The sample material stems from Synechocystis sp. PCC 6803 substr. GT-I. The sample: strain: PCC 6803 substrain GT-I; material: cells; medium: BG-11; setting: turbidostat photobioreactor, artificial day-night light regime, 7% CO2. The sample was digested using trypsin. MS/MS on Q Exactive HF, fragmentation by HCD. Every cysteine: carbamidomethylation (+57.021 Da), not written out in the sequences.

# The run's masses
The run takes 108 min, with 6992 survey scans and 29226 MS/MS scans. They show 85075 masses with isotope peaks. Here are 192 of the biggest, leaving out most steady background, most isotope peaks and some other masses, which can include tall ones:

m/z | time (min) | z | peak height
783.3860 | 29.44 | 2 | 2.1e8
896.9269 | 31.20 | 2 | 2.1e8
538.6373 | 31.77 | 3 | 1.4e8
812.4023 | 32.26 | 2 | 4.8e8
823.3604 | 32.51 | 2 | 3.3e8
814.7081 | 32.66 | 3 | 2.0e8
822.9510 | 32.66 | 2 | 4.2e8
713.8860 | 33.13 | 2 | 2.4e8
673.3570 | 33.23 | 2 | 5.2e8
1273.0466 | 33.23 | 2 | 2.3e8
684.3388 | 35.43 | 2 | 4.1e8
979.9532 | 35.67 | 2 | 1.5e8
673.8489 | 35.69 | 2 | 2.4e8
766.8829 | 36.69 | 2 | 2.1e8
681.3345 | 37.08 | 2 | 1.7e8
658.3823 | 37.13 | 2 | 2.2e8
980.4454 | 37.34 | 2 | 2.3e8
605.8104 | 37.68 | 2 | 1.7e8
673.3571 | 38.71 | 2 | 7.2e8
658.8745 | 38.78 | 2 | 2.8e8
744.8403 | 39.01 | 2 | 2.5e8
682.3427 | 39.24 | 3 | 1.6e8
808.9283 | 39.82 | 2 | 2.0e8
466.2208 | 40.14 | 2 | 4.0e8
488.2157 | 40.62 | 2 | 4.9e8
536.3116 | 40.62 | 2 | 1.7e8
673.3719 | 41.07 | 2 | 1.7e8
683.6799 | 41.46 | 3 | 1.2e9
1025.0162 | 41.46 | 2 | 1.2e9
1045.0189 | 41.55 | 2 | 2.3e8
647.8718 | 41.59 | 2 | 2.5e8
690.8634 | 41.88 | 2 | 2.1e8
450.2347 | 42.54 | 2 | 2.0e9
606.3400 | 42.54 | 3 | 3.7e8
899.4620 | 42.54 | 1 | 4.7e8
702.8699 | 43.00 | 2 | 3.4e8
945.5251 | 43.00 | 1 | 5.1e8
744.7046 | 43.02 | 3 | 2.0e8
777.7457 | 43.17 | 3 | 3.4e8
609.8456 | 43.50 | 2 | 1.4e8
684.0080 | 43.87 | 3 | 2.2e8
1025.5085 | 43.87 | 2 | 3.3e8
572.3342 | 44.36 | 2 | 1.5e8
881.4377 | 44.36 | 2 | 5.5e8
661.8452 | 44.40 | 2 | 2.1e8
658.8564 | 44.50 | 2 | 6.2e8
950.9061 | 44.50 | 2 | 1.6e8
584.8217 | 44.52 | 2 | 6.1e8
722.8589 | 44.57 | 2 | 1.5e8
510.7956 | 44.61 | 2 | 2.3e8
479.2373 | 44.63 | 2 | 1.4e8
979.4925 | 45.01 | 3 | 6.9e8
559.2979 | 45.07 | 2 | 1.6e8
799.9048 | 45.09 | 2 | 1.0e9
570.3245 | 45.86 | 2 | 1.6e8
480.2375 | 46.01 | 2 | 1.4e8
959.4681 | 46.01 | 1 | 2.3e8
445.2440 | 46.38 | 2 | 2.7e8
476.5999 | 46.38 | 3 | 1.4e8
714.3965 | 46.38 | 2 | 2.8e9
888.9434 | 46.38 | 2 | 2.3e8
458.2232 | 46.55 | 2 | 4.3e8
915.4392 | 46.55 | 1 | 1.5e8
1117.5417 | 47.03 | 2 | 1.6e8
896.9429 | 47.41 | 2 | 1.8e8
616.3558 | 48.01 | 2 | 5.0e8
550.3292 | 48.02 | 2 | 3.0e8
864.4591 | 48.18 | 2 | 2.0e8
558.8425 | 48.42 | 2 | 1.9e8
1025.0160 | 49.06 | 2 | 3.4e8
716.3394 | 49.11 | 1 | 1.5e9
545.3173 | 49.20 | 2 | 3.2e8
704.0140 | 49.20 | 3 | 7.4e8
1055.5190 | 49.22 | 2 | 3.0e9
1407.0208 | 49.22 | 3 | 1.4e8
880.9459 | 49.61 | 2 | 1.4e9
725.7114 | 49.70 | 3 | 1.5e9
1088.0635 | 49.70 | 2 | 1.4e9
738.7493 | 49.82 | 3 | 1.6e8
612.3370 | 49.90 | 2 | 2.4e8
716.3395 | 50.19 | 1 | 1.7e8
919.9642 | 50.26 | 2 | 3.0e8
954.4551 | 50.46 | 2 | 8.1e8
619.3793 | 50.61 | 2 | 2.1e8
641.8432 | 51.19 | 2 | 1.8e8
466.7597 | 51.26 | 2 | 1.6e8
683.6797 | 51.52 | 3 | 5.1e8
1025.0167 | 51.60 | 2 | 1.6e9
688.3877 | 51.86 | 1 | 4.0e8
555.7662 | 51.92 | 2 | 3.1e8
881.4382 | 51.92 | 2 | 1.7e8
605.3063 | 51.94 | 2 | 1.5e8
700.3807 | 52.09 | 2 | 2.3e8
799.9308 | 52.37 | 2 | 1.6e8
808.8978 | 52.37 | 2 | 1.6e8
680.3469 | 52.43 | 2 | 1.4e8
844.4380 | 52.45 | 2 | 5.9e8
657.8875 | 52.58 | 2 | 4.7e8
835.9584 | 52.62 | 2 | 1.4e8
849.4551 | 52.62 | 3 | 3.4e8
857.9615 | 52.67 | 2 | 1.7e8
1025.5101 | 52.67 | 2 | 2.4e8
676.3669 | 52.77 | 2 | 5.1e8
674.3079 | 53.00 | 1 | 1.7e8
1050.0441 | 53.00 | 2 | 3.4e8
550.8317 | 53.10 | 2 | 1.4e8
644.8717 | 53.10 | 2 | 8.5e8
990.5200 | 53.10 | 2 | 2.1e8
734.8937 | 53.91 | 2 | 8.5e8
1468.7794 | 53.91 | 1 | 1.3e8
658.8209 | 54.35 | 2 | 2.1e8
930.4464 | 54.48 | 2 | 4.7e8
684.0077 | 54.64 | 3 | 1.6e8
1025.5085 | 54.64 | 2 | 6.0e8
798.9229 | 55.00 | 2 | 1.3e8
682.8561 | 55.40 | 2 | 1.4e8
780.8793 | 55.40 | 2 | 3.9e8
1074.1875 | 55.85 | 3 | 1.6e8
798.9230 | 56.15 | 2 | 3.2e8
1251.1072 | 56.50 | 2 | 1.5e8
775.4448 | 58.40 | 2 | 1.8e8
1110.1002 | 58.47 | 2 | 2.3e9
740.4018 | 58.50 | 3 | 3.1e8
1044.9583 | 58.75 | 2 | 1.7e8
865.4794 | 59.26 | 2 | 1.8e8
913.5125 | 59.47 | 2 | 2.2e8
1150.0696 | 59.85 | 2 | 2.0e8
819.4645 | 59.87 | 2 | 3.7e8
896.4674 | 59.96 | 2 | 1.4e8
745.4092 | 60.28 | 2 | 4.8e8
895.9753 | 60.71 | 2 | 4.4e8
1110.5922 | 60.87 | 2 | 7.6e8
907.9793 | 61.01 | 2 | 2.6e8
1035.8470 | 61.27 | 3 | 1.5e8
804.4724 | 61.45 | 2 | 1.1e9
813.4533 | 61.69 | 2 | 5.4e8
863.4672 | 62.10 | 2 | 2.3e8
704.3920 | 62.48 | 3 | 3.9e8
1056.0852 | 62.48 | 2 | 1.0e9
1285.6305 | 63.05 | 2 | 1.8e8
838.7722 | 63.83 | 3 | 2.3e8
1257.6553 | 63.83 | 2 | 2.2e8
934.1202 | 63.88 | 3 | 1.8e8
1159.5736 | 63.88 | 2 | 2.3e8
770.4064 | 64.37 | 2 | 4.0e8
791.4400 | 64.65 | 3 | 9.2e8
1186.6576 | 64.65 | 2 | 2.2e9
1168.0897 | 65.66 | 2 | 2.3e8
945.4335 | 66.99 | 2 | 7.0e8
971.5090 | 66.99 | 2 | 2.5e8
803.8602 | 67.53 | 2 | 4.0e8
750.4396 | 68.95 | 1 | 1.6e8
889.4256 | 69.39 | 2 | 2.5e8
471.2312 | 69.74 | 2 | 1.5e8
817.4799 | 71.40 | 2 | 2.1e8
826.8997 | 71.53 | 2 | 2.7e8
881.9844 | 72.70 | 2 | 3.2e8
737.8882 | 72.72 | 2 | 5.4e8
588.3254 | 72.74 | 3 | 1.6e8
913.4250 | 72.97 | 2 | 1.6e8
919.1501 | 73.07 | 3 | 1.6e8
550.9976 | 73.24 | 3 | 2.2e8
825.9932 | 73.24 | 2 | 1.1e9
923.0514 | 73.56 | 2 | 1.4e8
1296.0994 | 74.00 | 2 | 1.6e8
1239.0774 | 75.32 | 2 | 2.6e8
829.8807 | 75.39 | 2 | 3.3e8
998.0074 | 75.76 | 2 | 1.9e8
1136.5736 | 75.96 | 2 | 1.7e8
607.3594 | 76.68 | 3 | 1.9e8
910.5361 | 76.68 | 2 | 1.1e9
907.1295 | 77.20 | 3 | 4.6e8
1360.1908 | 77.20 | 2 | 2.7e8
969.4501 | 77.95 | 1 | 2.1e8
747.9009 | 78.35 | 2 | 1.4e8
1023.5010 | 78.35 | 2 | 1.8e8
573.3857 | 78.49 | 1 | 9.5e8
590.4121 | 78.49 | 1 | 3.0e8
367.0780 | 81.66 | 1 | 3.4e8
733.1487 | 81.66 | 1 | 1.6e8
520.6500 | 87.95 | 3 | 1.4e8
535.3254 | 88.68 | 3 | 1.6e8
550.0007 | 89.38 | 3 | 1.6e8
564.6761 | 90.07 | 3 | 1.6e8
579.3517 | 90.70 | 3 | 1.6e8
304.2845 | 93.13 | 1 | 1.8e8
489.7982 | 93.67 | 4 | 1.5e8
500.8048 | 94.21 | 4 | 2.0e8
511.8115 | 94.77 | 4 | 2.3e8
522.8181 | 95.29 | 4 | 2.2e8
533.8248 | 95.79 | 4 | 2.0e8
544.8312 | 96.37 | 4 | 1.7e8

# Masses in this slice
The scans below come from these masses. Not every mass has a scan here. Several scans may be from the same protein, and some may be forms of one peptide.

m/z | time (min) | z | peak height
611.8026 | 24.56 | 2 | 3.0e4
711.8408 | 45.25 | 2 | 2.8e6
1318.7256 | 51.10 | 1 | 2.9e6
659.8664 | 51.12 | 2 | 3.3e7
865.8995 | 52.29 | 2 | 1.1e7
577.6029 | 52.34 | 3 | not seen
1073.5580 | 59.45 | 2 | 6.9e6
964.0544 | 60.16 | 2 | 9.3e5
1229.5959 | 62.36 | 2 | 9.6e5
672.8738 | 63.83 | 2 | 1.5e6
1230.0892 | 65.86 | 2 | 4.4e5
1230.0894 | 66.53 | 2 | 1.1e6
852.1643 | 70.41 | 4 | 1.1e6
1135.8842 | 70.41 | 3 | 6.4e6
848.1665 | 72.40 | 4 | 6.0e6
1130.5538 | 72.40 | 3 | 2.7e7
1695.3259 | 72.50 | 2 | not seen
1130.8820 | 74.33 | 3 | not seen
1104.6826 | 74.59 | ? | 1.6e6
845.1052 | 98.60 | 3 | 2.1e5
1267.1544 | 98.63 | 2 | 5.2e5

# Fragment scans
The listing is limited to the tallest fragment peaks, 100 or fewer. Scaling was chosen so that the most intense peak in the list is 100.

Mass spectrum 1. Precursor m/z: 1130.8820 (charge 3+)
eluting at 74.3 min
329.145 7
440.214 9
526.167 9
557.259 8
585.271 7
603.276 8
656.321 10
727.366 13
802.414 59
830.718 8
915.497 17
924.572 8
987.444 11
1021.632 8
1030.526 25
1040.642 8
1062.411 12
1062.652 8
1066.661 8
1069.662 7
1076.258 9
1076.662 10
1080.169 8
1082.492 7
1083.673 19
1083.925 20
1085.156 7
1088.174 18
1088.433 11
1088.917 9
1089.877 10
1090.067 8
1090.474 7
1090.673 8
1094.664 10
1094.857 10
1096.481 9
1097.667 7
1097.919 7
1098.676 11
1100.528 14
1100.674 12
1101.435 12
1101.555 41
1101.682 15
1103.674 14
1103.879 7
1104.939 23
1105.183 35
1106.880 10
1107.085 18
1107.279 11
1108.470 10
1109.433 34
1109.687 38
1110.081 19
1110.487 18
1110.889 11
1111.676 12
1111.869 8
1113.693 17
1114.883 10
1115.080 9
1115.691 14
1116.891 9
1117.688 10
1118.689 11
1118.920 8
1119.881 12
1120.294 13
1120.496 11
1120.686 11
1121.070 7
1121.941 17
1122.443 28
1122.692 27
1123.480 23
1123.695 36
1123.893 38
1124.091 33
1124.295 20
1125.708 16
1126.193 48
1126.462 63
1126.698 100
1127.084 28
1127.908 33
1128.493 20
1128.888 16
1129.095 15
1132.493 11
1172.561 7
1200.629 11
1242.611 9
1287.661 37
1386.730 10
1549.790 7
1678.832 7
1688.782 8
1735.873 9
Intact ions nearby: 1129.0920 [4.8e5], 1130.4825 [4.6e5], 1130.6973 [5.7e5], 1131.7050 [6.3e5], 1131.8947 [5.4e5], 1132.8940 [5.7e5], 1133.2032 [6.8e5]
Fragment matches:
  802.414 y7
  915.497 y8 +I
  1030.526 y9 +D
  1101.555 y10 +A
  1200.629 y11 +V
  1287.661 y12 +S
  1386.730 y13 +V
  1549.790 y14 +Y
  1678.832 y15 +E
  557.259 b5
  656.321 b6 +V
  727.366 b7 +A
  987.444 b9 +MQ[+0.9840]
  1100.528 b10 +I
  1242.611 b12 +AA
Candidate peptides: {"DLVNDVAMQ[+0.9840]IAACPNVEYVSVADIPQEMVAK": "95%"}
Protein: Elongation factor Ts (tsf, P74070)

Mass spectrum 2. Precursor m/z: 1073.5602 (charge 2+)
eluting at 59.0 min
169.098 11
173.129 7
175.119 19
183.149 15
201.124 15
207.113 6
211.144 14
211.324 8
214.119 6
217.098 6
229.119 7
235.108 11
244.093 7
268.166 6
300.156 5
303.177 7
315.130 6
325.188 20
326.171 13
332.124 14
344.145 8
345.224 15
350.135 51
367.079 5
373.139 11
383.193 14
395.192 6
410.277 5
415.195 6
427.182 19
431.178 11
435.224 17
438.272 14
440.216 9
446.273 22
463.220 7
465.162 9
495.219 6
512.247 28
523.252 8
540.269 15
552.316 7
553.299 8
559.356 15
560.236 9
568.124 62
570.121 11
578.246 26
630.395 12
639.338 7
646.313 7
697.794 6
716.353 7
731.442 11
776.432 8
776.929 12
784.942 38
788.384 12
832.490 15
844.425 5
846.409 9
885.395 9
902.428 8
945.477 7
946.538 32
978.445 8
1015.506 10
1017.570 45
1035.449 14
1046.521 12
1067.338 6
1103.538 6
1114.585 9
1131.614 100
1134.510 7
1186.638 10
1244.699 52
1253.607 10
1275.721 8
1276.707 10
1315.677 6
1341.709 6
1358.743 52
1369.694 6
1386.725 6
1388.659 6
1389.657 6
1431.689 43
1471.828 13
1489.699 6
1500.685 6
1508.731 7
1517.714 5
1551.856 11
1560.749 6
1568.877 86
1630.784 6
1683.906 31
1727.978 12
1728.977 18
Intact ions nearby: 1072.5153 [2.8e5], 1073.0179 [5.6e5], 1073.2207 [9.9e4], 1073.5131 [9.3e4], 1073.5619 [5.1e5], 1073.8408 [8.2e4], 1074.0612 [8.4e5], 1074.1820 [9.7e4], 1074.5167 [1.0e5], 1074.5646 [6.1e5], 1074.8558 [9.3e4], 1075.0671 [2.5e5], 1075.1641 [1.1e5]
Fragment matches:
  175.119 y1 +R
  345.224 y3 +GI
  446.273 y4 +T
  559.356 y5 +L
  630.395 y6 +A
  731.442 y7 +T
  832.490 y8 +T
  946.538 y9 +N
  1017.570 y10 +A
  1131.614 y11 +N
  1244.699 y12 +L
  1358.743 y13 +N
  1471.828 y14 +L
  1568.877 y15 +P
  784.942 y15^2+
  1683.906 y16 +D
  235.108 b2 +FS
  350.135 b3 +D
  463.220 b4 +I
  578.246 b5 +D
  788.384 b7 +PL
  902.428 b8 +N
  1015.506 b9 +L
  1114.585 y11-NH3
  1341.709 y13-NH3
  1551.856 y15-NH3
  776.432 y15-NH3^2+
  217.098 b2-H2O
  332.124 b3-H2O
  560.236 b5-H2O
  885.395 b8-NH3
  207.113 a2
  435.224 a4
  183.149 internal PL-CO
  201.124 internal DI-CO
  211.144 internal PL
  229.119 internal DI
  325.188 internal PLN
  326.171 internal IDP
  344.145 internal DID
  431.178 internal SDID
  438.272 internal PLNL
  440.216 internal DPLN
  552.316 internal PLNLN
  776.929 y15-NH3^2+ M+1
Candidate peptides: {"FSDIDPLNLNANTTALTGIR": "99%"}
Protein: Slr2018 protein (slr2018, P73238)
Probable co-eluting peptide: GVLDRPAGIPEVAPILEPPAEGAPGAETPPANN (3+), giving y4 415.195, y5 512.247, y16 1489.699, b17 1727.978

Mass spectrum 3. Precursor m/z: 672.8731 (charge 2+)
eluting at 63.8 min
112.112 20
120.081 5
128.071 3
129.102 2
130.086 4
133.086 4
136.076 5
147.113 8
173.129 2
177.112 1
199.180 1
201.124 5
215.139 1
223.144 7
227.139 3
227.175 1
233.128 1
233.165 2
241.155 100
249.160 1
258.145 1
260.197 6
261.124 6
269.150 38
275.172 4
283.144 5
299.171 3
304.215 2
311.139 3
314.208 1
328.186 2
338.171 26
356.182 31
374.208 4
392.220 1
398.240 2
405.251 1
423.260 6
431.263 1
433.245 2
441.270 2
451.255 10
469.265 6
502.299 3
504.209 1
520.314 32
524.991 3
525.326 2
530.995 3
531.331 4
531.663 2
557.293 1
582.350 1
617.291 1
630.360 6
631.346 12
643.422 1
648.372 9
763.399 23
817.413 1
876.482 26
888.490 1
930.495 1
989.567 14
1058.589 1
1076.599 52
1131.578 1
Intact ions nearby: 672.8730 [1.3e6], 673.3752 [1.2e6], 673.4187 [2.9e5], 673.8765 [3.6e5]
Fragment matches:
  147.113 y1 +K
  260.197 y2 +I
  423.260 y3 +Y
  520.314 y4 +P
  648.372 y5 +Q
  763.399 y6 +D
  876.482 y7 +L
  989.567 y8 +L
  1076.599 y9 +S
  269.150 b2 +[+26.0157]-EL
  356.182 b3 +S
  469.265 b4 +L
  582.350 b5 +L
  129.102 y1-H2O
  130.086 y1-NH3
  405.251 y3-H2O
  502.299 y4-H2O
  631.346 y5-NH3
  1058.589 y9-H2O
  338.171 b3-H2O
  451.255 b4-H2O
  128.071 a1
  241.155 a2
  328.186 a3
  441.270 a4
  173.129 internal LS-CO
  199.180 internal LL-CO
  201.124 internal LS
  227.175 internal LL
  233.128 internal PY-CO
  261.124 internal PY
  314.208 internal LSL
  374.208 internal PYI
  504.209 internal DQPY
  136.076 Imm-Y
Candidate peptides: {"[+26.0157]-ELSLLDQPYIK": "85%"}
Protein: Elongation factor Ts (tsf, P74070)

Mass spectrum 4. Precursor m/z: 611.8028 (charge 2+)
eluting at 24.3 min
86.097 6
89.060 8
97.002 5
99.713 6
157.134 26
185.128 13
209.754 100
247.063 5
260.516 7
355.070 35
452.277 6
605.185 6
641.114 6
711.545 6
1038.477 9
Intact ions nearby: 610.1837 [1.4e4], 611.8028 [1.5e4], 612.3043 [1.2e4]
Fragment matches:
  1038.477 y10
  185.128 b2 +AI
  157.134 a2
  86.097 Imm-L/I
Candidate peptides: {"AIAEM[+15.9949]AGSESIK": "60%"}
Protein: Sll1837 protein (sll1837, P73107), if the peptide is right

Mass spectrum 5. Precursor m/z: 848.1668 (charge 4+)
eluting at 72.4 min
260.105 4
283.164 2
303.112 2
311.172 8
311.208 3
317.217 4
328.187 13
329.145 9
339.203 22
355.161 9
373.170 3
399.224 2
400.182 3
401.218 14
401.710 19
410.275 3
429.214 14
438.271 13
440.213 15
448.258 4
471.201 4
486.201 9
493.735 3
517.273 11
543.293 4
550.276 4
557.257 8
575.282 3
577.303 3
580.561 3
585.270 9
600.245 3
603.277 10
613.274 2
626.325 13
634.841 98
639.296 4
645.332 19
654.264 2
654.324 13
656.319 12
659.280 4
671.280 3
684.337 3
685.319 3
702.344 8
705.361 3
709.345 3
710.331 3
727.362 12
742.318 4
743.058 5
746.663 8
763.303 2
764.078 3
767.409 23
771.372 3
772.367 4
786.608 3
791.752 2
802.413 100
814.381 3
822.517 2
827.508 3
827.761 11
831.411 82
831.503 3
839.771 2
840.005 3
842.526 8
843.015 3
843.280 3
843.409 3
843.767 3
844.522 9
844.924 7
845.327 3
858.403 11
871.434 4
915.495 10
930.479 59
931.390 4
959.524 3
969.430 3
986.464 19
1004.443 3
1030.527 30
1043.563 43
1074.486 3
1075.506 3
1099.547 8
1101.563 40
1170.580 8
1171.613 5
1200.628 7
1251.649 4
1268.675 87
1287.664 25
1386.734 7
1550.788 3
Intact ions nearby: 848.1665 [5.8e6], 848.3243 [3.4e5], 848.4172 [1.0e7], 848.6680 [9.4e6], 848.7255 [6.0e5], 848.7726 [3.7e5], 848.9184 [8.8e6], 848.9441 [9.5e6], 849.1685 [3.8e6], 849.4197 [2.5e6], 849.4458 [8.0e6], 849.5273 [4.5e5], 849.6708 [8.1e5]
Relative to scan 1, this peptide measures about 0.99 Da lighter. Recurring here: that scan's b7, y7, y8, y9, y10, y11, y12 and y13. Moved by the same mass: scan 1's b9 to 986.464, b10 to 1099.547.
Fragment matches:
  317.217 y3 +VAK
  448.258 y4 +M
  577.303 y5 +E
  705.361 y6 +Q
  802.413 y7 +P
  401.710 y7^2+
  915.495 y8 +I
  1030.527 y9 +D
  1101.563 y10 +A
  1200.628 y11 +V
  1287.664 y12 +S
  1386.734 y13 +V
  328.187 b3 +DLV
  557.257 b5 +ND
  656.319 b6 +V
  727.362 b7 +A
  858.403 b8 +M
  986.464 b9 +Q
  1099.547 b10 +I
  1170.580 b11 +A
  831.411 y15-NH3^2+
  639.296 b6-NH3
  709.345 b7-H2O
  710.331 b7-NH3
  969.430 b9-NH3
  303.112 internal AAC
  311.172 internal PNV
  329.145 internal VND
  339.203 internal IPQ
  355.161 internal PQE
  373.170 internal SVAD
  399.224 internal VADI
  400.182 internal NDVA
  440.213 internal PNVE
  471.201 internal CPNV
  486.201 internal PQEM
  585.270 internal PQEMV
  603.277 internal PNVEY
  702.344 internal PNVEYV
Candidate peptides: {"DLVNDVAMQIAACPNVEYVSVADIPQEMVAK": "99%"}
Protein: Elongation factor Ts (tsf, P74070)

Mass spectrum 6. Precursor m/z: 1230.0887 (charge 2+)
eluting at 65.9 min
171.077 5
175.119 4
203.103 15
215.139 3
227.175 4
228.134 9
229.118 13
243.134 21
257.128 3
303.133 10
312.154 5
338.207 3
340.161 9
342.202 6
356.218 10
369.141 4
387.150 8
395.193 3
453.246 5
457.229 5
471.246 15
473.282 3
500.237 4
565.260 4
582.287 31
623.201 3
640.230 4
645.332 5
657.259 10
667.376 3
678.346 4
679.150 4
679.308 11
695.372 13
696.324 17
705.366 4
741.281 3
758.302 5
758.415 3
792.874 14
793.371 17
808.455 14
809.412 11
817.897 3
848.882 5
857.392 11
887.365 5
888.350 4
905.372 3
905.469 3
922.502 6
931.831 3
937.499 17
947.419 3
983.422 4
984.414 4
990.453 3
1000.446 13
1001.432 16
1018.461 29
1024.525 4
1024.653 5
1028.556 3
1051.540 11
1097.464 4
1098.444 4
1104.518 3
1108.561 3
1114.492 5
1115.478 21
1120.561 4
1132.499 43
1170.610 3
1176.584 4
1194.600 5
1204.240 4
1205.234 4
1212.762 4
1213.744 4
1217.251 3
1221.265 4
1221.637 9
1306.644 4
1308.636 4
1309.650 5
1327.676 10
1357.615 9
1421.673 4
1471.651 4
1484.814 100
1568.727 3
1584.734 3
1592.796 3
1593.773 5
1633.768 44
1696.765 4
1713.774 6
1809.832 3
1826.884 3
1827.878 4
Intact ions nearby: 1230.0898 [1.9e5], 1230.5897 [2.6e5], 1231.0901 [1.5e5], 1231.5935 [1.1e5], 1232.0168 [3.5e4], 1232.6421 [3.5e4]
Fragment matches:
  203.103 y2 +SP
  1327.676 y13
  657.259 b7
  758.302 b8 +T
  905.372 b9 +F
  1018.461 b10 +I
  1132.499 b11 +N
  1357.615 b14 +PGA
  1471.651 b15 +N
  1584.734 b16 +L
  1713.774 b17 +E
  1826.884 b18 +L
  1309.650 y13-H2O
  640.230 b7-NH3
  741.281 b8-NH3
  887.365 b9-H2O
  888.350 b9-NH3
  1000.446 b10-H2O
  1001.432 b10-NH3
  1114.492 b11-H2O
  1115.478 b11-NH3
  1696.765 b17-NH3
  1809.832 b18-NH3
  338.207 internal LEL-H2O
  340.161 internal NPGA
  356.218 internal LEL
  453.246 internal PGANL
  582.287 internal PGANLE
  1827.878 b18 M+1
Candidate peptides: {"NAGGN[+0.9840]NQTFINPGANLELIESTSP": "50%", "NAGGNN[+0.9840]QTFINPGANLELIESTSP": "25%", "NAGGNNQ[+0.9840]TFINPGANLELIESTSP": "5%", "N[+0.9840]AGGNNQTFINPGANLELIESTSP": "5%"}
The doubt is over which residue is modified.
Protein: Sll1837 protein (sll1837, P73107)

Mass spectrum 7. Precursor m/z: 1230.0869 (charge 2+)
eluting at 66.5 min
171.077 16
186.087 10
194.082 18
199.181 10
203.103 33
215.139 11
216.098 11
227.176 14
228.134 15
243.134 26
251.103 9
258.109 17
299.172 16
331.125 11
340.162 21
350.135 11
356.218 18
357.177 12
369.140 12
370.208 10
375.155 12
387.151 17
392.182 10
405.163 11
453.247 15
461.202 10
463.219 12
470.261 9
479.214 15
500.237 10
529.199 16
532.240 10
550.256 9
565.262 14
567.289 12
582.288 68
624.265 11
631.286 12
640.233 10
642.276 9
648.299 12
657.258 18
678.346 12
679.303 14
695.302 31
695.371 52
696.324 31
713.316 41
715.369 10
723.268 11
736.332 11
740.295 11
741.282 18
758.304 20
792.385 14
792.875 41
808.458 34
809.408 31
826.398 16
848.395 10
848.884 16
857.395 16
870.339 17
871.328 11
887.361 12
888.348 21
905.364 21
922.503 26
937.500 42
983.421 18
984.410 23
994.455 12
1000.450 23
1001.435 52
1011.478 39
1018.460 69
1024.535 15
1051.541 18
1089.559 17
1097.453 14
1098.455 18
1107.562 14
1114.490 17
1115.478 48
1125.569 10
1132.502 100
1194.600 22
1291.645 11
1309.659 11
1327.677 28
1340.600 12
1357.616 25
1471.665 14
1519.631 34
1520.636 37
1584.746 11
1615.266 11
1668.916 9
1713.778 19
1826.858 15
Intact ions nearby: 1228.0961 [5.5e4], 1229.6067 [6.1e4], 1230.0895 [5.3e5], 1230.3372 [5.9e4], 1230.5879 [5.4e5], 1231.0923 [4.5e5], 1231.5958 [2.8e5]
Fragment matches:
  203.103 y2 +SP
  1327.677 y13
  186.087 b2 +NA
  529.199 b6
  657.258 b7 +Q
  758.304 b8 +T
  905.364 b9 +F
  1018.460 b10 +I
  1132.502 b11 +N
  1357.616 b14 +PGA
  1471.665 b15 +N
  1584.746 b16 +L
  1713.778 b17 +E
  1826.858 b18 +L
  1309.659 y13-H2O
  640.233 b7-NH3
  740.295 b8-H2O
  741.282 b8-NH3
  887.361 b9-H2O
  888.348 b9-NH3
  1000.450 b10-H2O
  1001.435 b10-NH3
  1114.490 b11-H2O
  1115.478 b11-NH3
  1340.600 b14-NH3
  299.172 internal ANL
  340.162 internal NPGA
  356.218 internal LEL
  357.177 internal NLE
  405.163 internal ESTS
  453.247 internal PGANL
  470.261 internal NLEL
  582.288 internal PGANLE
Candidate peptides: {"NAGGN[+0.9840]NQTFINPGANLELIESTSP": "45%", "NAGGNN[+0.9840]QTFINPGANLELIESTSP": "40%", "N[+0.9840]AGGNNQTFINPGANLELIESTSP": "5%"}
The doubt is over which residue is modified.
Protein: Sll1837 protein (sll1837, P73107)

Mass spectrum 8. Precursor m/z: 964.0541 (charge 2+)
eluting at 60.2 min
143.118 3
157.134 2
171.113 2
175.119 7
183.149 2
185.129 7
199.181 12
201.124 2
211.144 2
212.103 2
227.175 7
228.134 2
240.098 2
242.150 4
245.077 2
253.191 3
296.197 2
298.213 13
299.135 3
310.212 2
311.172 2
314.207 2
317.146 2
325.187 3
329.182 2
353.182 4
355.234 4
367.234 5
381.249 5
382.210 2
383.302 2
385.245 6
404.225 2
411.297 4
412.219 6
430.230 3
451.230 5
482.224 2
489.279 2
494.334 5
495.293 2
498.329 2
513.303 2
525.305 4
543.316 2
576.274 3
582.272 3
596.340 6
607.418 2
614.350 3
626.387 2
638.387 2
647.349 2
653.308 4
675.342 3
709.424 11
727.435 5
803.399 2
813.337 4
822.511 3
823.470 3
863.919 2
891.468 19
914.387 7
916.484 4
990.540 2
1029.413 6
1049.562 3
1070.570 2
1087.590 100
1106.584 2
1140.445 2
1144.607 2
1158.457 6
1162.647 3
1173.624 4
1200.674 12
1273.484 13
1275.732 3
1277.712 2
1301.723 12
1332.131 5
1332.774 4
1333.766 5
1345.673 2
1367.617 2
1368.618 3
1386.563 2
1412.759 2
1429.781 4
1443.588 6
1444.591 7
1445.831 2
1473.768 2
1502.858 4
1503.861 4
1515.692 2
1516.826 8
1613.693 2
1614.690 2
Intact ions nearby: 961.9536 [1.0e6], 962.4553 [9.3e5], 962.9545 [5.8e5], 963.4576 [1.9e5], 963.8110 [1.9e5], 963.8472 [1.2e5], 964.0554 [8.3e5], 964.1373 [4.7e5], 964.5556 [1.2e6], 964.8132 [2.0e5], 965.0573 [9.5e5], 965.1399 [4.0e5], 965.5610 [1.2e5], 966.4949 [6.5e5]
Fragment matches:
  175.119 y1 +R
  489.279 y4 +TNV
  647.349 y6 +SA
  891.468 y8 +PF
  990.540 y9 +V
  1087.590 y10 +P
  1200.674 y11 +I
  1301.723 y12 +T
  1429.781 y13 +Q
  1516.826 y14 +S
  185.129 b2 +IA
  298.213 b3 +I
  411.297 b4 +L
  498.329 b5 +S
  626.387 b6 +Q
  727.435 b7 +T
  1070.570 y10-NH3
  1412.759 y13-NH3
  709.424 b7-H2O
  822.511 b8-H2O
  157.134 a2
  383.302 a4
  183.149 internal IP-CO
  201.124 internal LS
  211.144 internal IP
  299.135 internal SQT-H2O
  310.212 internal IPV
  311.172 internal LSQ-H2O
  317.146 internal SQT
  329.182 internal LSQ
  430.230 internal LSQT
Candidate peptides: {"IAILSQTIPVPFSATNVR": "99%"}
Protein: Slr2018 protein (slr2018, P73238)
Probable co-eluting peptide: LLSAISTHPELLGLGIDEDTCAMFER (3+), giving b2 227.175, b3 314.207, b4 385.245, y3 451.230, y4 582.272, y5 653.308, y6 813.337, b8 823.470, y7 914.387, y8 1029.413, b10 1049.562, y9 1158.457, b11 1162.647, y10 1273.484, b12 1275.732, y11 1386.563, y12 1443.588, b14 1445.831, b15 1502.858, y14 1613.693

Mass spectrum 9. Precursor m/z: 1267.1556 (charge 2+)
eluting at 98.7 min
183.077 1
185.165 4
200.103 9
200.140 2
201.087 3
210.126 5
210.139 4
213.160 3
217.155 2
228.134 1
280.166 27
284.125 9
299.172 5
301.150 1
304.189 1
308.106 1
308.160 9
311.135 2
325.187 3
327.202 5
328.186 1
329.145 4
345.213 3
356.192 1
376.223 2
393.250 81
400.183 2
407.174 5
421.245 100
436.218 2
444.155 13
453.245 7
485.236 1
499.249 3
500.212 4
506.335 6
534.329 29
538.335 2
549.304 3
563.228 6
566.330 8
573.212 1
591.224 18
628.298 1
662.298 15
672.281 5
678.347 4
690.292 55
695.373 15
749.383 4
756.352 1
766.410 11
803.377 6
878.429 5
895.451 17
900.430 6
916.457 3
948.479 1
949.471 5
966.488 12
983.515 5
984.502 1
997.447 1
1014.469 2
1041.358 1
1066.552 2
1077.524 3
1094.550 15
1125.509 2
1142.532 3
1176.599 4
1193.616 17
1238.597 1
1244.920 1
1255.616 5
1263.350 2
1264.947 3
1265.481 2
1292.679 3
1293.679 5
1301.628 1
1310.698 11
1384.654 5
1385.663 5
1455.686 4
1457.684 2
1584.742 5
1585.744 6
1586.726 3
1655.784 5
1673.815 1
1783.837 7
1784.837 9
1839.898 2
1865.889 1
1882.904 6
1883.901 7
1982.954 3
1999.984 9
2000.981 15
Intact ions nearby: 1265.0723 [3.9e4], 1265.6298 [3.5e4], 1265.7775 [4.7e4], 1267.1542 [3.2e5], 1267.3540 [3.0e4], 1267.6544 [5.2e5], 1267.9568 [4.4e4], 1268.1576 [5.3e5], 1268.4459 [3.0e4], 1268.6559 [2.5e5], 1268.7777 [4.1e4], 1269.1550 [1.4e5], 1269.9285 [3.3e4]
Fragment matches:
  217.155 y2 +VV
  345.213 y3 +Q
  1310.698 y12
  1999.984 y18
  308.160 b3 +[-17.0265]-QPV
  421.245 b4 +L
  534.329 b5 +L
  327.202 y3-H2O
  328.186 y3-NH3
  1292.679 y12-H2O
  1293.679 y12-NH3
  1982.954 y18-NH3
  280.166 a3
  393.250 a4
  506.335 a5
  284.125 internal PGE
  299.172 internal AQV
  311.135 internal EAQ-H2O
  325.187 internal PLN
  329.145 internal EAQ
  356.192 internal LNQ
  400.183 internal AEAQ
  407.174 internal CFV
  444.155 internal PGEC
  453.245 internal PLNQ
  485.236 internal NQLE
  566.330 internal PLNQL
  591.224 internal PGECF
  690.292 internal PGECFV
  695.373 internal PLNQLE
  2000.981 y18 M+1
Candidate peptides: {"[-17.0265]-QPVLLPGECFVPLNQLEAEAQVV": "90%"}
Protein: Ssr2554 protein (ssr2554, P73961)

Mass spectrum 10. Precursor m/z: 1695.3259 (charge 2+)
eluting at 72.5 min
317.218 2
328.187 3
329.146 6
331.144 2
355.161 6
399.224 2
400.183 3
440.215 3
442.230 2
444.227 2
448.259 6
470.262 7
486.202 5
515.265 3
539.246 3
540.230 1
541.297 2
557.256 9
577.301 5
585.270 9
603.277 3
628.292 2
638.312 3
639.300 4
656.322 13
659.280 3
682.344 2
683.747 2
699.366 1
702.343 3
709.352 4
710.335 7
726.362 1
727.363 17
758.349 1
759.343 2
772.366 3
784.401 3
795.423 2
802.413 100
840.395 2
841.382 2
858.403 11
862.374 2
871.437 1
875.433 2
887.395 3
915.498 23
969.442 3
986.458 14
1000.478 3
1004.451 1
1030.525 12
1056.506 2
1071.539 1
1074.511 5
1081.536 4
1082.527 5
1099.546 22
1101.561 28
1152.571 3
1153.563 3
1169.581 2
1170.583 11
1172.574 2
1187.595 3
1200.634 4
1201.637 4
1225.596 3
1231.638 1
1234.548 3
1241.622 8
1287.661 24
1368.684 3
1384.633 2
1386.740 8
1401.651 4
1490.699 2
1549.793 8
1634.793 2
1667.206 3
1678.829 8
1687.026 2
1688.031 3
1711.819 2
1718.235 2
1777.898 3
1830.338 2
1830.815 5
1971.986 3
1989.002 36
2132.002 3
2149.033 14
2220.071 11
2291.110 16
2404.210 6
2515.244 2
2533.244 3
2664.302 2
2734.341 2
Same neutral mass as scan 5, at another charge and at about the same time. The peaks in common include that scan's y5, y7, y8, y9, y10, y11, y12 and y13.
Fragment matches:
  317.218 y3 +VAK
  448.259 y4 +M
  577.301 y5 +E
  802.413 y7 +PQ
  915.498 y8 +I
  1030.525 y9 +D
  1101.561 y10 +A
  1200.634 y11 +V
  1287.661 y12 +S
  1386.740 y13 +V
  1549.793 y14 +Y
  1678.829 y15 +E
  1777.898 y16 +V
  1989.002 y18 +PN
  2149.033 y19 +C
  2220.071 y20 +A
  2291.110 y21 +A
  2404.210 y22 +I
  2734.341 y25 +AMQ
  328.187 b3 +DLV
  442.230 b4 +N
  557.256 b5 +D
  656.322 b6 +V
  727.363 b7 +A
  858.403 b8 +M
  986.458 b9 +Q
  1099.546 b10 +I
  1170.583 b11 +A
  1241.622 b12 +A
  1401.651 b13 +C
  1711.819 b16 +PNV
  784.401 y7-H2O
  1971.986 y18-NH3
  2132.002 y19-NH3
  2515.244 y23-NH3
  539.246 b5-H2O
  540.230 b5-NH3
  638.312 b6-H2O
  639.300 b6-NH3
  709.352 b7-H2O
  710.335 b7-NH3
  840.395 b8-H2O
  841.382 b8-NH3
  969.442 b9-NH3
  1081.536 b10-H2O
  1082.527 b10-NH3
  1152.571 b11-H2O
  1153.563 b11-NH3
  1384.633 b13-NH3
  699.366 a7
  329.146 internal VND
  331.144 internal AMQ
  355.161 internal PQE
  399.224 internal VADI
  400.183 internal NDVA
  440.215 internal PNVE
  444.227 internal AMQI
  486.202 internal PQEM
  585.270 internal PQEMV
  603.277 internal PNVEY
  702.343 internal PNVEYV
  1201.637 y11 M+1
Candidate peptides: {"DLVNDVAMQIAACPNVEYVSVADIPQEMVAK": "99%"}
Protein: Elongation factor Ts (tsf, P74070)

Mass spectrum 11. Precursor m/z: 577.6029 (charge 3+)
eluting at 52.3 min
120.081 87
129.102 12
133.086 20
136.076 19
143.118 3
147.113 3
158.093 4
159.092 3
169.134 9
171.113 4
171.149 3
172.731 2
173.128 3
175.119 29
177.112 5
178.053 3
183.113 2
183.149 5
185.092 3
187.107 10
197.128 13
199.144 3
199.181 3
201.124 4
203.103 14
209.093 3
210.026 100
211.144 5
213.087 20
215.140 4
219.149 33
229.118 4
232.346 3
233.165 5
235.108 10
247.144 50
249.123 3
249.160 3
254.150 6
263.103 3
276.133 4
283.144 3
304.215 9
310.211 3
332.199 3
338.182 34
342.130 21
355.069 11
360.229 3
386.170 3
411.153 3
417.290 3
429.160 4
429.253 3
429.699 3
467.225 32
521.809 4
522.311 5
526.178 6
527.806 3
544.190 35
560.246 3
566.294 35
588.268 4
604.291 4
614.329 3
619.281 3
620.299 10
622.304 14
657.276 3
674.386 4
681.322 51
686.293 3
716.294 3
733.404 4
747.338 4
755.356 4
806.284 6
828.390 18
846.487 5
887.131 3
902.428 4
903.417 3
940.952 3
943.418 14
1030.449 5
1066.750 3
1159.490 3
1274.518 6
Fragment matches:
  175.119 y1 +R
  338.182 y2 +Y
  467.225 y3 +E
  566.294 y4 +V
  681.322 y5 +D
  828.390 y6 +F
  943.418 y7 +D
  1030.449 y8 +S
  1159.490 y9 +E
  1274.518 y10 +D
  686.293 y11^2+ +P
  247.144 b2 +VF
  360.229 b3 +I
  903.417 b8
  158.093 y1-NH3
  219.149 a2
  183.149 internal IP-CO
  185.092 internal PD-CO
  201.124 internal VE-CO
  211.144 internal IP
  213.087 internal PD
  229.118 internal VE
  235.108 internal DF-CO
  263.103 internal DF
  342.130 internal PDE
  429.160 internal PDES
  544.190 internal PDESD
  120.081 Imm-F
  136.076 Imm-Y
Candidate peptides: {"VFIPDESDFDVEYR": "99%"}
Protein: Ssr2554 protein (ssr2554, P73961)

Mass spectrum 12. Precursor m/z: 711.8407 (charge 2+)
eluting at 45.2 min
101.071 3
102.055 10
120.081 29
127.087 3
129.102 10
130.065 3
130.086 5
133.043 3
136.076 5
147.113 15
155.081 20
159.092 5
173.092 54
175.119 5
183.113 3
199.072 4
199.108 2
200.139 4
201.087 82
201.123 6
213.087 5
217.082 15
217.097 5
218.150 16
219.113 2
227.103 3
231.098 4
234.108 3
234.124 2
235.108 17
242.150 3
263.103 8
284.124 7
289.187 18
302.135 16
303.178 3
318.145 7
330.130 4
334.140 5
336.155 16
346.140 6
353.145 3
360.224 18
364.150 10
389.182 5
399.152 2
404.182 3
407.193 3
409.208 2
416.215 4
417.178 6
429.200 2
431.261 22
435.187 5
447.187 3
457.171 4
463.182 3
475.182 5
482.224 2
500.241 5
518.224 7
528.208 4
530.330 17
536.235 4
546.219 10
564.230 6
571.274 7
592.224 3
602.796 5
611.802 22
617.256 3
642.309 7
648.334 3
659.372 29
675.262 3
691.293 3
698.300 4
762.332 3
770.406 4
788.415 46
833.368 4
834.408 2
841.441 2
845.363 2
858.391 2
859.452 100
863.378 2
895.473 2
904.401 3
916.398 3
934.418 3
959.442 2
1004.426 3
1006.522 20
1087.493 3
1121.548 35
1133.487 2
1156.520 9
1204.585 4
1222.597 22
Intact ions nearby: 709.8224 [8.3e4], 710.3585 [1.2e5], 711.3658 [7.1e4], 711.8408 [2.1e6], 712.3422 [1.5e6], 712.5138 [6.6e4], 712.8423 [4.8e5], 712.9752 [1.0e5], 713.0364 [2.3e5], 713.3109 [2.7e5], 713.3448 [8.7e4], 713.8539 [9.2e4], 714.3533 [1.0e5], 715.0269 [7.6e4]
Fragment matches:
  147.113 y1 +K
  218.150 y2 +A
  289.187 y3 +A
  360.224 y4 +A
  431.261 y5 +A
  530.330 y6 +V
  659.372 y7 +E
  788.415 y8 +E
  859.452 y9 +A
  1006.522 y10 +F
  1121.548 y11 +N[+0.9840]
  1222.597 y12 +T
  611.802 y12^2+
  201.087 b2 +AE
  302.135 b3 +T
  564.230 b5 +N[+0.9840]F
  129.102 y1-H2O
  130.086 y1-NH3
  200.139 y2-H2O
  201.123 y2-NH3
  770.406 y8-H2O
  841.441 y9-H2O
  1204.585 y12-H2O
  602.796 y12-H2O^2+
  284.124 b3-H2O
  399.152 b4-H2O
  546.219 b5-H2O
  617.256 b6-H2O
  173.092 a2
  536.235 a5
  199.072 internal TN[+0.9840]-H2O
  213.087 internal ET-H2O
  217.082 internal TN[+0.9840]
  219.113 internal FA
  231.098 internal ET
  235.108 internal N[+0.9840]F-CO
  242.150 internal VAA
  263.103 internal N[+0.9840]F
  330.130 internal AEE
  334.140 internal N[+0.9840]FA
  346.140 internal TN[+0.9840]F-H2O
  364.150 internal TN[+0.9840]F
  429.200 internal AEEV
  435.187 internal TN[+0.9840]FA
  463.182 internal N[+0.9840]FAE
  102.055 Imm-E
  120.081 Imm-F
Candidate peptides: {"AETN[+0.9840]FAEEVAAAAK": "99%"}
Protein: Elongation factor Ts (tsf, P74070)

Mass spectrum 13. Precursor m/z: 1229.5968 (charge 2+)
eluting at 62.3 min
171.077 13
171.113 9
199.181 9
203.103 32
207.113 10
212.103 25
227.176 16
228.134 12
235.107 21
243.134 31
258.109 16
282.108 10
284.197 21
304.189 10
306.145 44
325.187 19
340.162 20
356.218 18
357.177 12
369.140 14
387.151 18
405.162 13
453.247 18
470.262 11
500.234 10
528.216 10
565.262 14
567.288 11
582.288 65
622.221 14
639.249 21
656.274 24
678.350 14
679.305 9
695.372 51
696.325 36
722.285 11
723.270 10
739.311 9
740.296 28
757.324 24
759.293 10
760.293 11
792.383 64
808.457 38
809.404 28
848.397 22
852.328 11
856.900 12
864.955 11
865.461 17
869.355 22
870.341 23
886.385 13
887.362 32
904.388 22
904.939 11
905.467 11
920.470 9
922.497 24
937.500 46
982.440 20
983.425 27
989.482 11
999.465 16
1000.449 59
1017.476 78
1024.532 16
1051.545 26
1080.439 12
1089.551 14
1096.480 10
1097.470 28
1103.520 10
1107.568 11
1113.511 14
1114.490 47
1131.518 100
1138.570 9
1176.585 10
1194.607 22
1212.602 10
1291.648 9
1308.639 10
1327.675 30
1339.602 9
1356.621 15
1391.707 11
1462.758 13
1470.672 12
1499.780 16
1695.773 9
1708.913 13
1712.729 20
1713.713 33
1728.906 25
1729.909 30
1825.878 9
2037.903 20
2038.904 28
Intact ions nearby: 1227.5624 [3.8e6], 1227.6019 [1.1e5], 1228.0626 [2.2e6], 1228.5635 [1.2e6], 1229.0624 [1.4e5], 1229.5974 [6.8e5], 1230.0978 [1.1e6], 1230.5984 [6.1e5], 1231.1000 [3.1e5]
Fragment matches:
  203.103 y2 +SP
  1327.675 y13
  528.216 b6
  656.274 b7 +Q
  757.324 b8 +T
  904.388 b9 +F
  1017.476 b10 +I
  1131.518 b11 +N
  1356.621 b14 +PGA
  1470.672 b15 +N
  1825.878 b18 +LEL
  1212.602 y12-H2O
  639.249 b7-NH3
  739.311 b8-H2O
  740.296 b8-NH3
  886.385 b9-H2O
  887.362 b9-NH3
  999.465 b10-H2O
  1000.449 b10-NH3
  1113.511 b11-H2O
  1114.490 b11-NH3
  1339.602 b14-NH3
  1695.773 b17-NH3
  989.482 a10
  1103.520 a11
  325.187 internal INP
  340.162 internal NPGA
  356.218 internal LEL
  357.177 internal NLE
  405.162 internal ESTS
  453.247 internal PGANL
  470.262 internal NLEL
  582.288 internal PGANLE
Candidate peptides: {"NAGGNNQTFINPGANLELIESTSP": "90%"}
Protein: Sll1837 protein (sll1837, P73107)

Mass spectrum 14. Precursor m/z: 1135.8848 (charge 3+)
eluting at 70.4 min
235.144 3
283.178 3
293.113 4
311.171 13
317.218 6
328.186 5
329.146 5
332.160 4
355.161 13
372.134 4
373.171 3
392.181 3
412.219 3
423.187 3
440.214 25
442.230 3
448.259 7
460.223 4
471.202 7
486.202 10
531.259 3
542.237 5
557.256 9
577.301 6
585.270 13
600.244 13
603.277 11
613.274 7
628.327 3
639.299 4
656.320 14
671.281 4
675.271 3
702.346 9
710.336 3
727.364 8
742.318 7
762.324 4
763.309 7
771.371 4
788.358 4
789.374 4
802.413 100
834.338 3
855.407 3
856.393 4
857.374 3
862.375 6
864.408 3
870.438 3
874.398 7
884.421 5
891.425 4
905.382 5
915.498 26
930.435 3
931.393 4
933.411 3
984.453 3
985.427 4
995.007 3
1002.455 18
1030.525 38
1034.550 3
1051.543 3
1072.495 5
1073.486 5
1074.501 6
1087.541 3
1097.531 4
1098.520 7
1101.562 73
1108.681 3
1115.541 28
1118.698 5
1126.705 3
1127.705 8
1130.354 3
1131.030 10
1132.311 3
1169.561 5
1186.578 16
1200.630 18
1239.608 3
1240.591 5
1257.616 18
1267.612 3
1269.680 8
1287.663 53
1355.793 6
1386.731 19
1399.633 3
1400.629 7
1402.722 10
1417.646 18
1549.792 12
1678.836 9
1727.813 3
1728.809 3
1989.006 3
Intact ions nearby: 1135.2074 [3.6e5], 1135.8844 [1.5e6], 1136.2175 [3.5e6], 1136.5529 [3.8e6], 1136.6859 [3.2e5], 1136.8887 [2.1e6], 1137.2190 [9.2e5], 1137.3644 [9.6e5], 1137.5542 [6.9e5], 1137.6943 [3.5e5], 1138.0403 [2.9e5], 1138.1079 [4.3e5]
Relative to scan 5, the neutral mass is about 15.99 Da heavier. The peaks in common include that scan's y5, y7, y8, y9, y10, y11, y12 and y13. Shifted by that mass: that scan's b8 to 874.398, b9 to 1002.455, b10 to 1115.541, b11 to 1186.578.
Fragment matches:
  317.218 y3 +VAK
  448.259 y4 +M
  577.301 y5 +E
  802.413 y7 +PQ
  915.498 y8 +I
  1030.525 y9 +D
  1101.562 y10 +A
  1200.630 y11 +V
  1287.663 y12 +S
  1386.731 y13 +V
  1549.792 y14 +Y
  1678.836 y15 +E
  1989.006 y18 +PNV
  995.007 y18^2+
  328.186 b3 +DLV
  442.230 b4 +N
  557.256 b5 +D
  656.320 b6 +V
  727.364 b7 +A
  874.398 b8 +M[+15.9949]
  1002.455 b9 +Q
  1115.541 b10 +I
  1186.578 b11 +A
  1257.616 b12 +A
  1417.646 b13 +C
  1727.813 b16 +PNV
  639.299 b6-NH3
  710.336 b7-NH3
  856.393 b8-H2O
  857.374 b8-NH3
  984.453 b9-H2O
  985.427 b9-NH3
  1051.543 b10-CH4SO
  1097.531 b10-H2O
  1098.520 b10-NH3
  1169.561 b11-NH3
  1239.608 b12-H2O
  1240.591 b12-NH3
  1399.633 b13-H2O
  1400.629 b13-NH3
  628.327 a6
  1087.541 a10
  293.113 internal EY
  311.171 internal PNV
  329.146 internal VND
  355.161 internal PQE
  372.134 internal CPN
  373.171 internal SVAD
  392.181 internal VEY
  440.214 internal PNVE
  460.223 internal AM[+15.9949]QI
  471.202 internal CPNV
  486.202 internal PQEM
  585.270 internal PQEMV
  603.277 internal PNVEY
  702.346 internal PNVEYV
  1728.809 b16 M+1
Candidate peptides: {"DLVNDVAM[+15.9949]QIAACPNVEYVSVADIPQEMVAK": "99%"}
Protein: Elongation factor Ts (tsf, P74070)

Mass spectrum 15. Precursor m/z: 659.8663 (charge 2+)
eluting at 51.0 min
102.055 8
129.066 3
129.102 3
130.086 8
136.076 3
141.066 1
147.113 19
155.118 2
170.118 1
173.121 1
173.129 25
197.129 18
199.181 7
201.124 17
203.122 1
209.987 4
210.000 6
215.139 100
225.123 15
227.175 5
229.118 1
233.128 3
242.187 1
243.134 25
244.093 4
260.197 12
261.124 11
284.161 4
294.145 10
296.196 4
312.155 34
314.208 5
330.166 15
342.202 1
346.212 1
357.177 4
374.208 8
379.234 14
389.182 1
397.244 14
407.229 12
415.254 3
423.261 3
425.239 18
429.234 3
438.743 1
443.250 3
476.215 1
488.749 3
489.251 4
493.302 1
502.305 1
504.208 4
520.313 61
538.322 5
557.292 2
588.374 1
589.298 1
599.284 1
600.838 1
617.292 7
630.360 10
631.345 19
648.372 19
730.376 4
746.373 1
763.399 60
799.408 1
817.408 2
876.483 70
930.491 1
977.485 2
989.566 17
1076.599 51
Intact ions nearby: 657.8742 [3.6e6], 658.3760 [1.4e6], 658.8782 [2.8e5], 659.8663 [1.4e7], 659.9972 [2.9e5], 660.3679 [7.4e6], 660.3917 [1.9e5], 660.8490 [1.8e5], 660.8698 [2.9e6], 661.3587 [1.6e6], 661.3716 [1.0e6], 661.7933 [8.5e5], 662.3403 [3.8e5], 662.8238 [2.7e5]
Compared with scan 3, the neutral mass is about 26.01 Da lighter. Shared peaks include scan 3's y2, y3, y4, y5, y6, y7, y8 and y9. Moved by the same mass: that scan's b2 to 243.134, b3 to 330.166, b4 to 443.250.
Fragment matches:
  147.113 y1 +K
  260.197 y2 +I
  423.261 y3 +Y
  520.313 y4 +P
  648.372 y5 +Q
  763.399 y6 +D
  876.483 y7 +L
  438.743 y7^2+
  989.566 y8 +L
  1076.599 y9 +S
  243.134 b2 +EL
  330.166 b3 +S
  443.250 b4 +L
  129.102 y1-H2O
  130.086 y1-NH3
  242.187 y2-H2O
  502.305 y4-H2O
  631.345 y5-NH3
  746.373 y6-NH3
  225.123 b2-H2O
  312.155 b3-H2O
  425.239 b4-H2O
  538.322 b5-H2O
  102.055 a1
  215.139 a2
  415.254 a4
  173.129 internal LS-CO
  199.181 internal LL-CO
  201.124 internal LS
  227.175 internal LL
  229.118 internal LD
  233.128 internal PY-CO
  244.093 internal DQ
  261.124 internal PY
  296.196 internal LSL-H2O
  314.208 internal LSL
  342.202 internal LLD
  357.177 internal LDQ
  374.208 internal PYI
  389.182 internal QPY
  429.234 internal SLLD
  504.208 internal DQPY
  136.076 Imm-Y
Candidate peptides: {"ELSLLDQPYIK": "99%"}
Protein: Elongation factor Ts (tsf, P74070)

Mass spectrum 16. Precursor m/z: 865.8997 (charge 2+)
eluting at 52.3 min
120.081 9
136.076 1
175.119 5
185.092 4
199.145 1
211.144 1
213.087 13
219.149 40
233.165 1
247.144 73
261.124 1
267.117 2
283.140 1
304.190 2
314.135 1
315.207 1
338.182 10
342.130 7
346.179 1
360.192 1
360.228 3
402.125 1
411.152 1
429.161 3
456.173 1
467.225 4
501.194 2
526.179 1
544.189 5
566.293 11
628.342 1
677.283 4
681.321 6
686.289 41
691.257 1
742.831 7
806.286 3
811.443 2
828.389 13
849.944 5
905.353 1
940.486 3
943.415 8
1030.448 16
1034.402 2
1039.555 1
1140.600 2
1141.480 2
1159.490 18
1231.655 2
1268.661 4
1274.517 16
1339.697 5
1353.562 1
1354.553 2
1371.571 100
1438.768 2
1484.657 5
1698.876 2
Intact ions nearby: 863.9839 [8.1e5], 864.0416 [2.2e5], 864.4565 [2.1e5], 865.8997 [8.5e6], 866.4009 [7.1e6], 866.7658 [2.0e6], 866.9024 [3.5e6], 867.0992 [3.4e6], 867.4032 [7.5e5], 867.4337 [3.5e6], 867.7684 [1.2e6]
The same neutral mass as scan 11, in a different charge state and at about the same time. The peaks in common include that scan's y4, y5, y6, y7, y8, y9, y10 and y11^2+.
Fragment matches:
  175.119 y1 +R
  338.182 y2 +Y
  467.225 y3 +E
  566.293 y4 +V
  681.321 y5 +D
  828.389 y6 +F
  943.415 y7 +D
  1030.448 y8 +S
  1159.490 y9 +E
  1274.517 y10 +D
  1371.571 y11 +P
  686.289 y11^2+
  1484.657 y12 +I
  742.831 y12^2+
  247.144 b2 +VF
  360.228 b3 +I
  1141.480 y9-H2O
  1353.562 y11-H2O
  1354.553 y11-NH3
  677.283 y11-H2O^2+
  219.149 a2
  185.092 internal PD-CO
  211.144 internal IP
  213.087 internal PD
  342.130 internal PDE
  429.161 internal PDES
  544.189 internal PDESD
  691.257 internal PDESDF
  120.081 Imm-F
  136.076 Imm-Y
Candidate peptides: {"VFIPDESDFDVEYR": "99%"}
Protein: Ssr2554 protein (ssr2554, P73961)
Probable co-eluting peptide: DGDNVTIGQPYVAGATVEGEILSHR (3+), giving b4 402.125, b5 501.194, y7 811.443, y8 940.486, y9 1039.555, y10 1140.600, y12 1268.661, y13 1339.697, y14 1438.768, y16 1698.876

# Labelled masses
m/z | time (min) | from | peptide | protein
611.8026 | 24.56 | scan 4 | AIAEM[+15.9949]AGSESIK (uncertain) | Sll1837 protein (P73107), if the peptide is right
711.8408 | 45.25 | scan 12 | AETN[+0.9840]FAEEVAAAAK | tsf
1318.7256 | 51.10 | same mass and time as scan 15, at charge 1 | ELSLLDQPYIK | tsf
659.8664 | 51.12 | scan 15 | ELSLLDQPYIK | tsf
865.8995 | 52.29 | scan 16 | VFIPDESDFDVEYR | Ssr2554 protein (P73961)
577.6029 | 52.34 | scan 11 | VFIPDESDFDVEYR | Ssr2554 protein (P73961)
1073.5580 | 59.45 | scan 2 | FSDIDPLNLNANTTALTGIR | Slr2018 protein (P73238)
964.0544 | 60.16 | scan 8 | IAILSQTIPVPFSATNVR | Slr2018 protein (P73238)
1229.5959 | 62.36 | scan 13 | NAGGNNQTFINPGANLELIESTSP | Sll1837 protein (P73107)
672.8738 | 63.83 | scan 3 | [+26.0157]-ELSLLDQPYIK | tsf
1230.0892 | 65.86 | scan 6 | NAGGN[+0.9840]NQTFINPGANLELIESTSP (site uncertain) | Sll1837 protein (P73107)
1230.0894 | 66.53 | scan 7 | NAGGN[+0.9840]NQTFINPGANLELIESTSP (site uncertain) | Sll1837 protein (P73107)
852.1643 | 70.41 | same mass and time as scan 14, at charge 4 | DLVNDVAM[+15.9949]QIAACPNVEYVSVADIPQEMVAK | tsf
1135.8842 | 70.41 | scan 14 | DLVNDVAM[+15.9949]QIAACPNVEYVSVADIPQEMVAK | tsf
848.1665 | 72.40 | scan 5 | DLVNDVAMQIAACPNVEYVSVADIPQEMVAK | tsf
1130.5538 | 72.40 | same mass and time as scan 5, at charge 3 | DLVNDVAMQIAACPNVEYVSVADIPQEMVAK | tsf
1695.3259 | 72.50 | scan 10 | DLVNDVAMQIAACPNVEYVSVADIPQEMVAK | tsf
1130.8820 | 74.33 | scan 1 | DLVNDVAMQ[+0.9840]IAACPNVEYVSVADIPQEMVAK | tsf
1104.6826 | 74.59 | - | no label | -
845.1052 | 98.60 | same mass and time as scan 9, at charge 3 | [-17.0265]-QPVLLPGECFVPLNQLEAEAQVV | Ssr2554 protein (P73961)
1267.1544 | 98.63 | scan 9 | [-17.0265]-QPVLLPGECFVPLNQLEAEAQVV | Ssr2554 protein (P73961)

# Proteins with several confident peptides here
- Scans 1, 3, 5, 10, 12, 14 and 15: 3 peptides of Elongation factor Ts (tsf, P74070). These scans cover residues 93-123, 156-166 and 204-217 of its 218 residues.
- Scans 2 and 8: 2 peptides of Slr2018 protein (slr2018, P73238). These scans cover residues 424-461 of its 799 residues.
- Scans 9, 11 and 16: 2 peptides of Ssr2554 protein (ssr2554, P73961). These scans cover residues 2-15 and 66-88 of its 88 residues.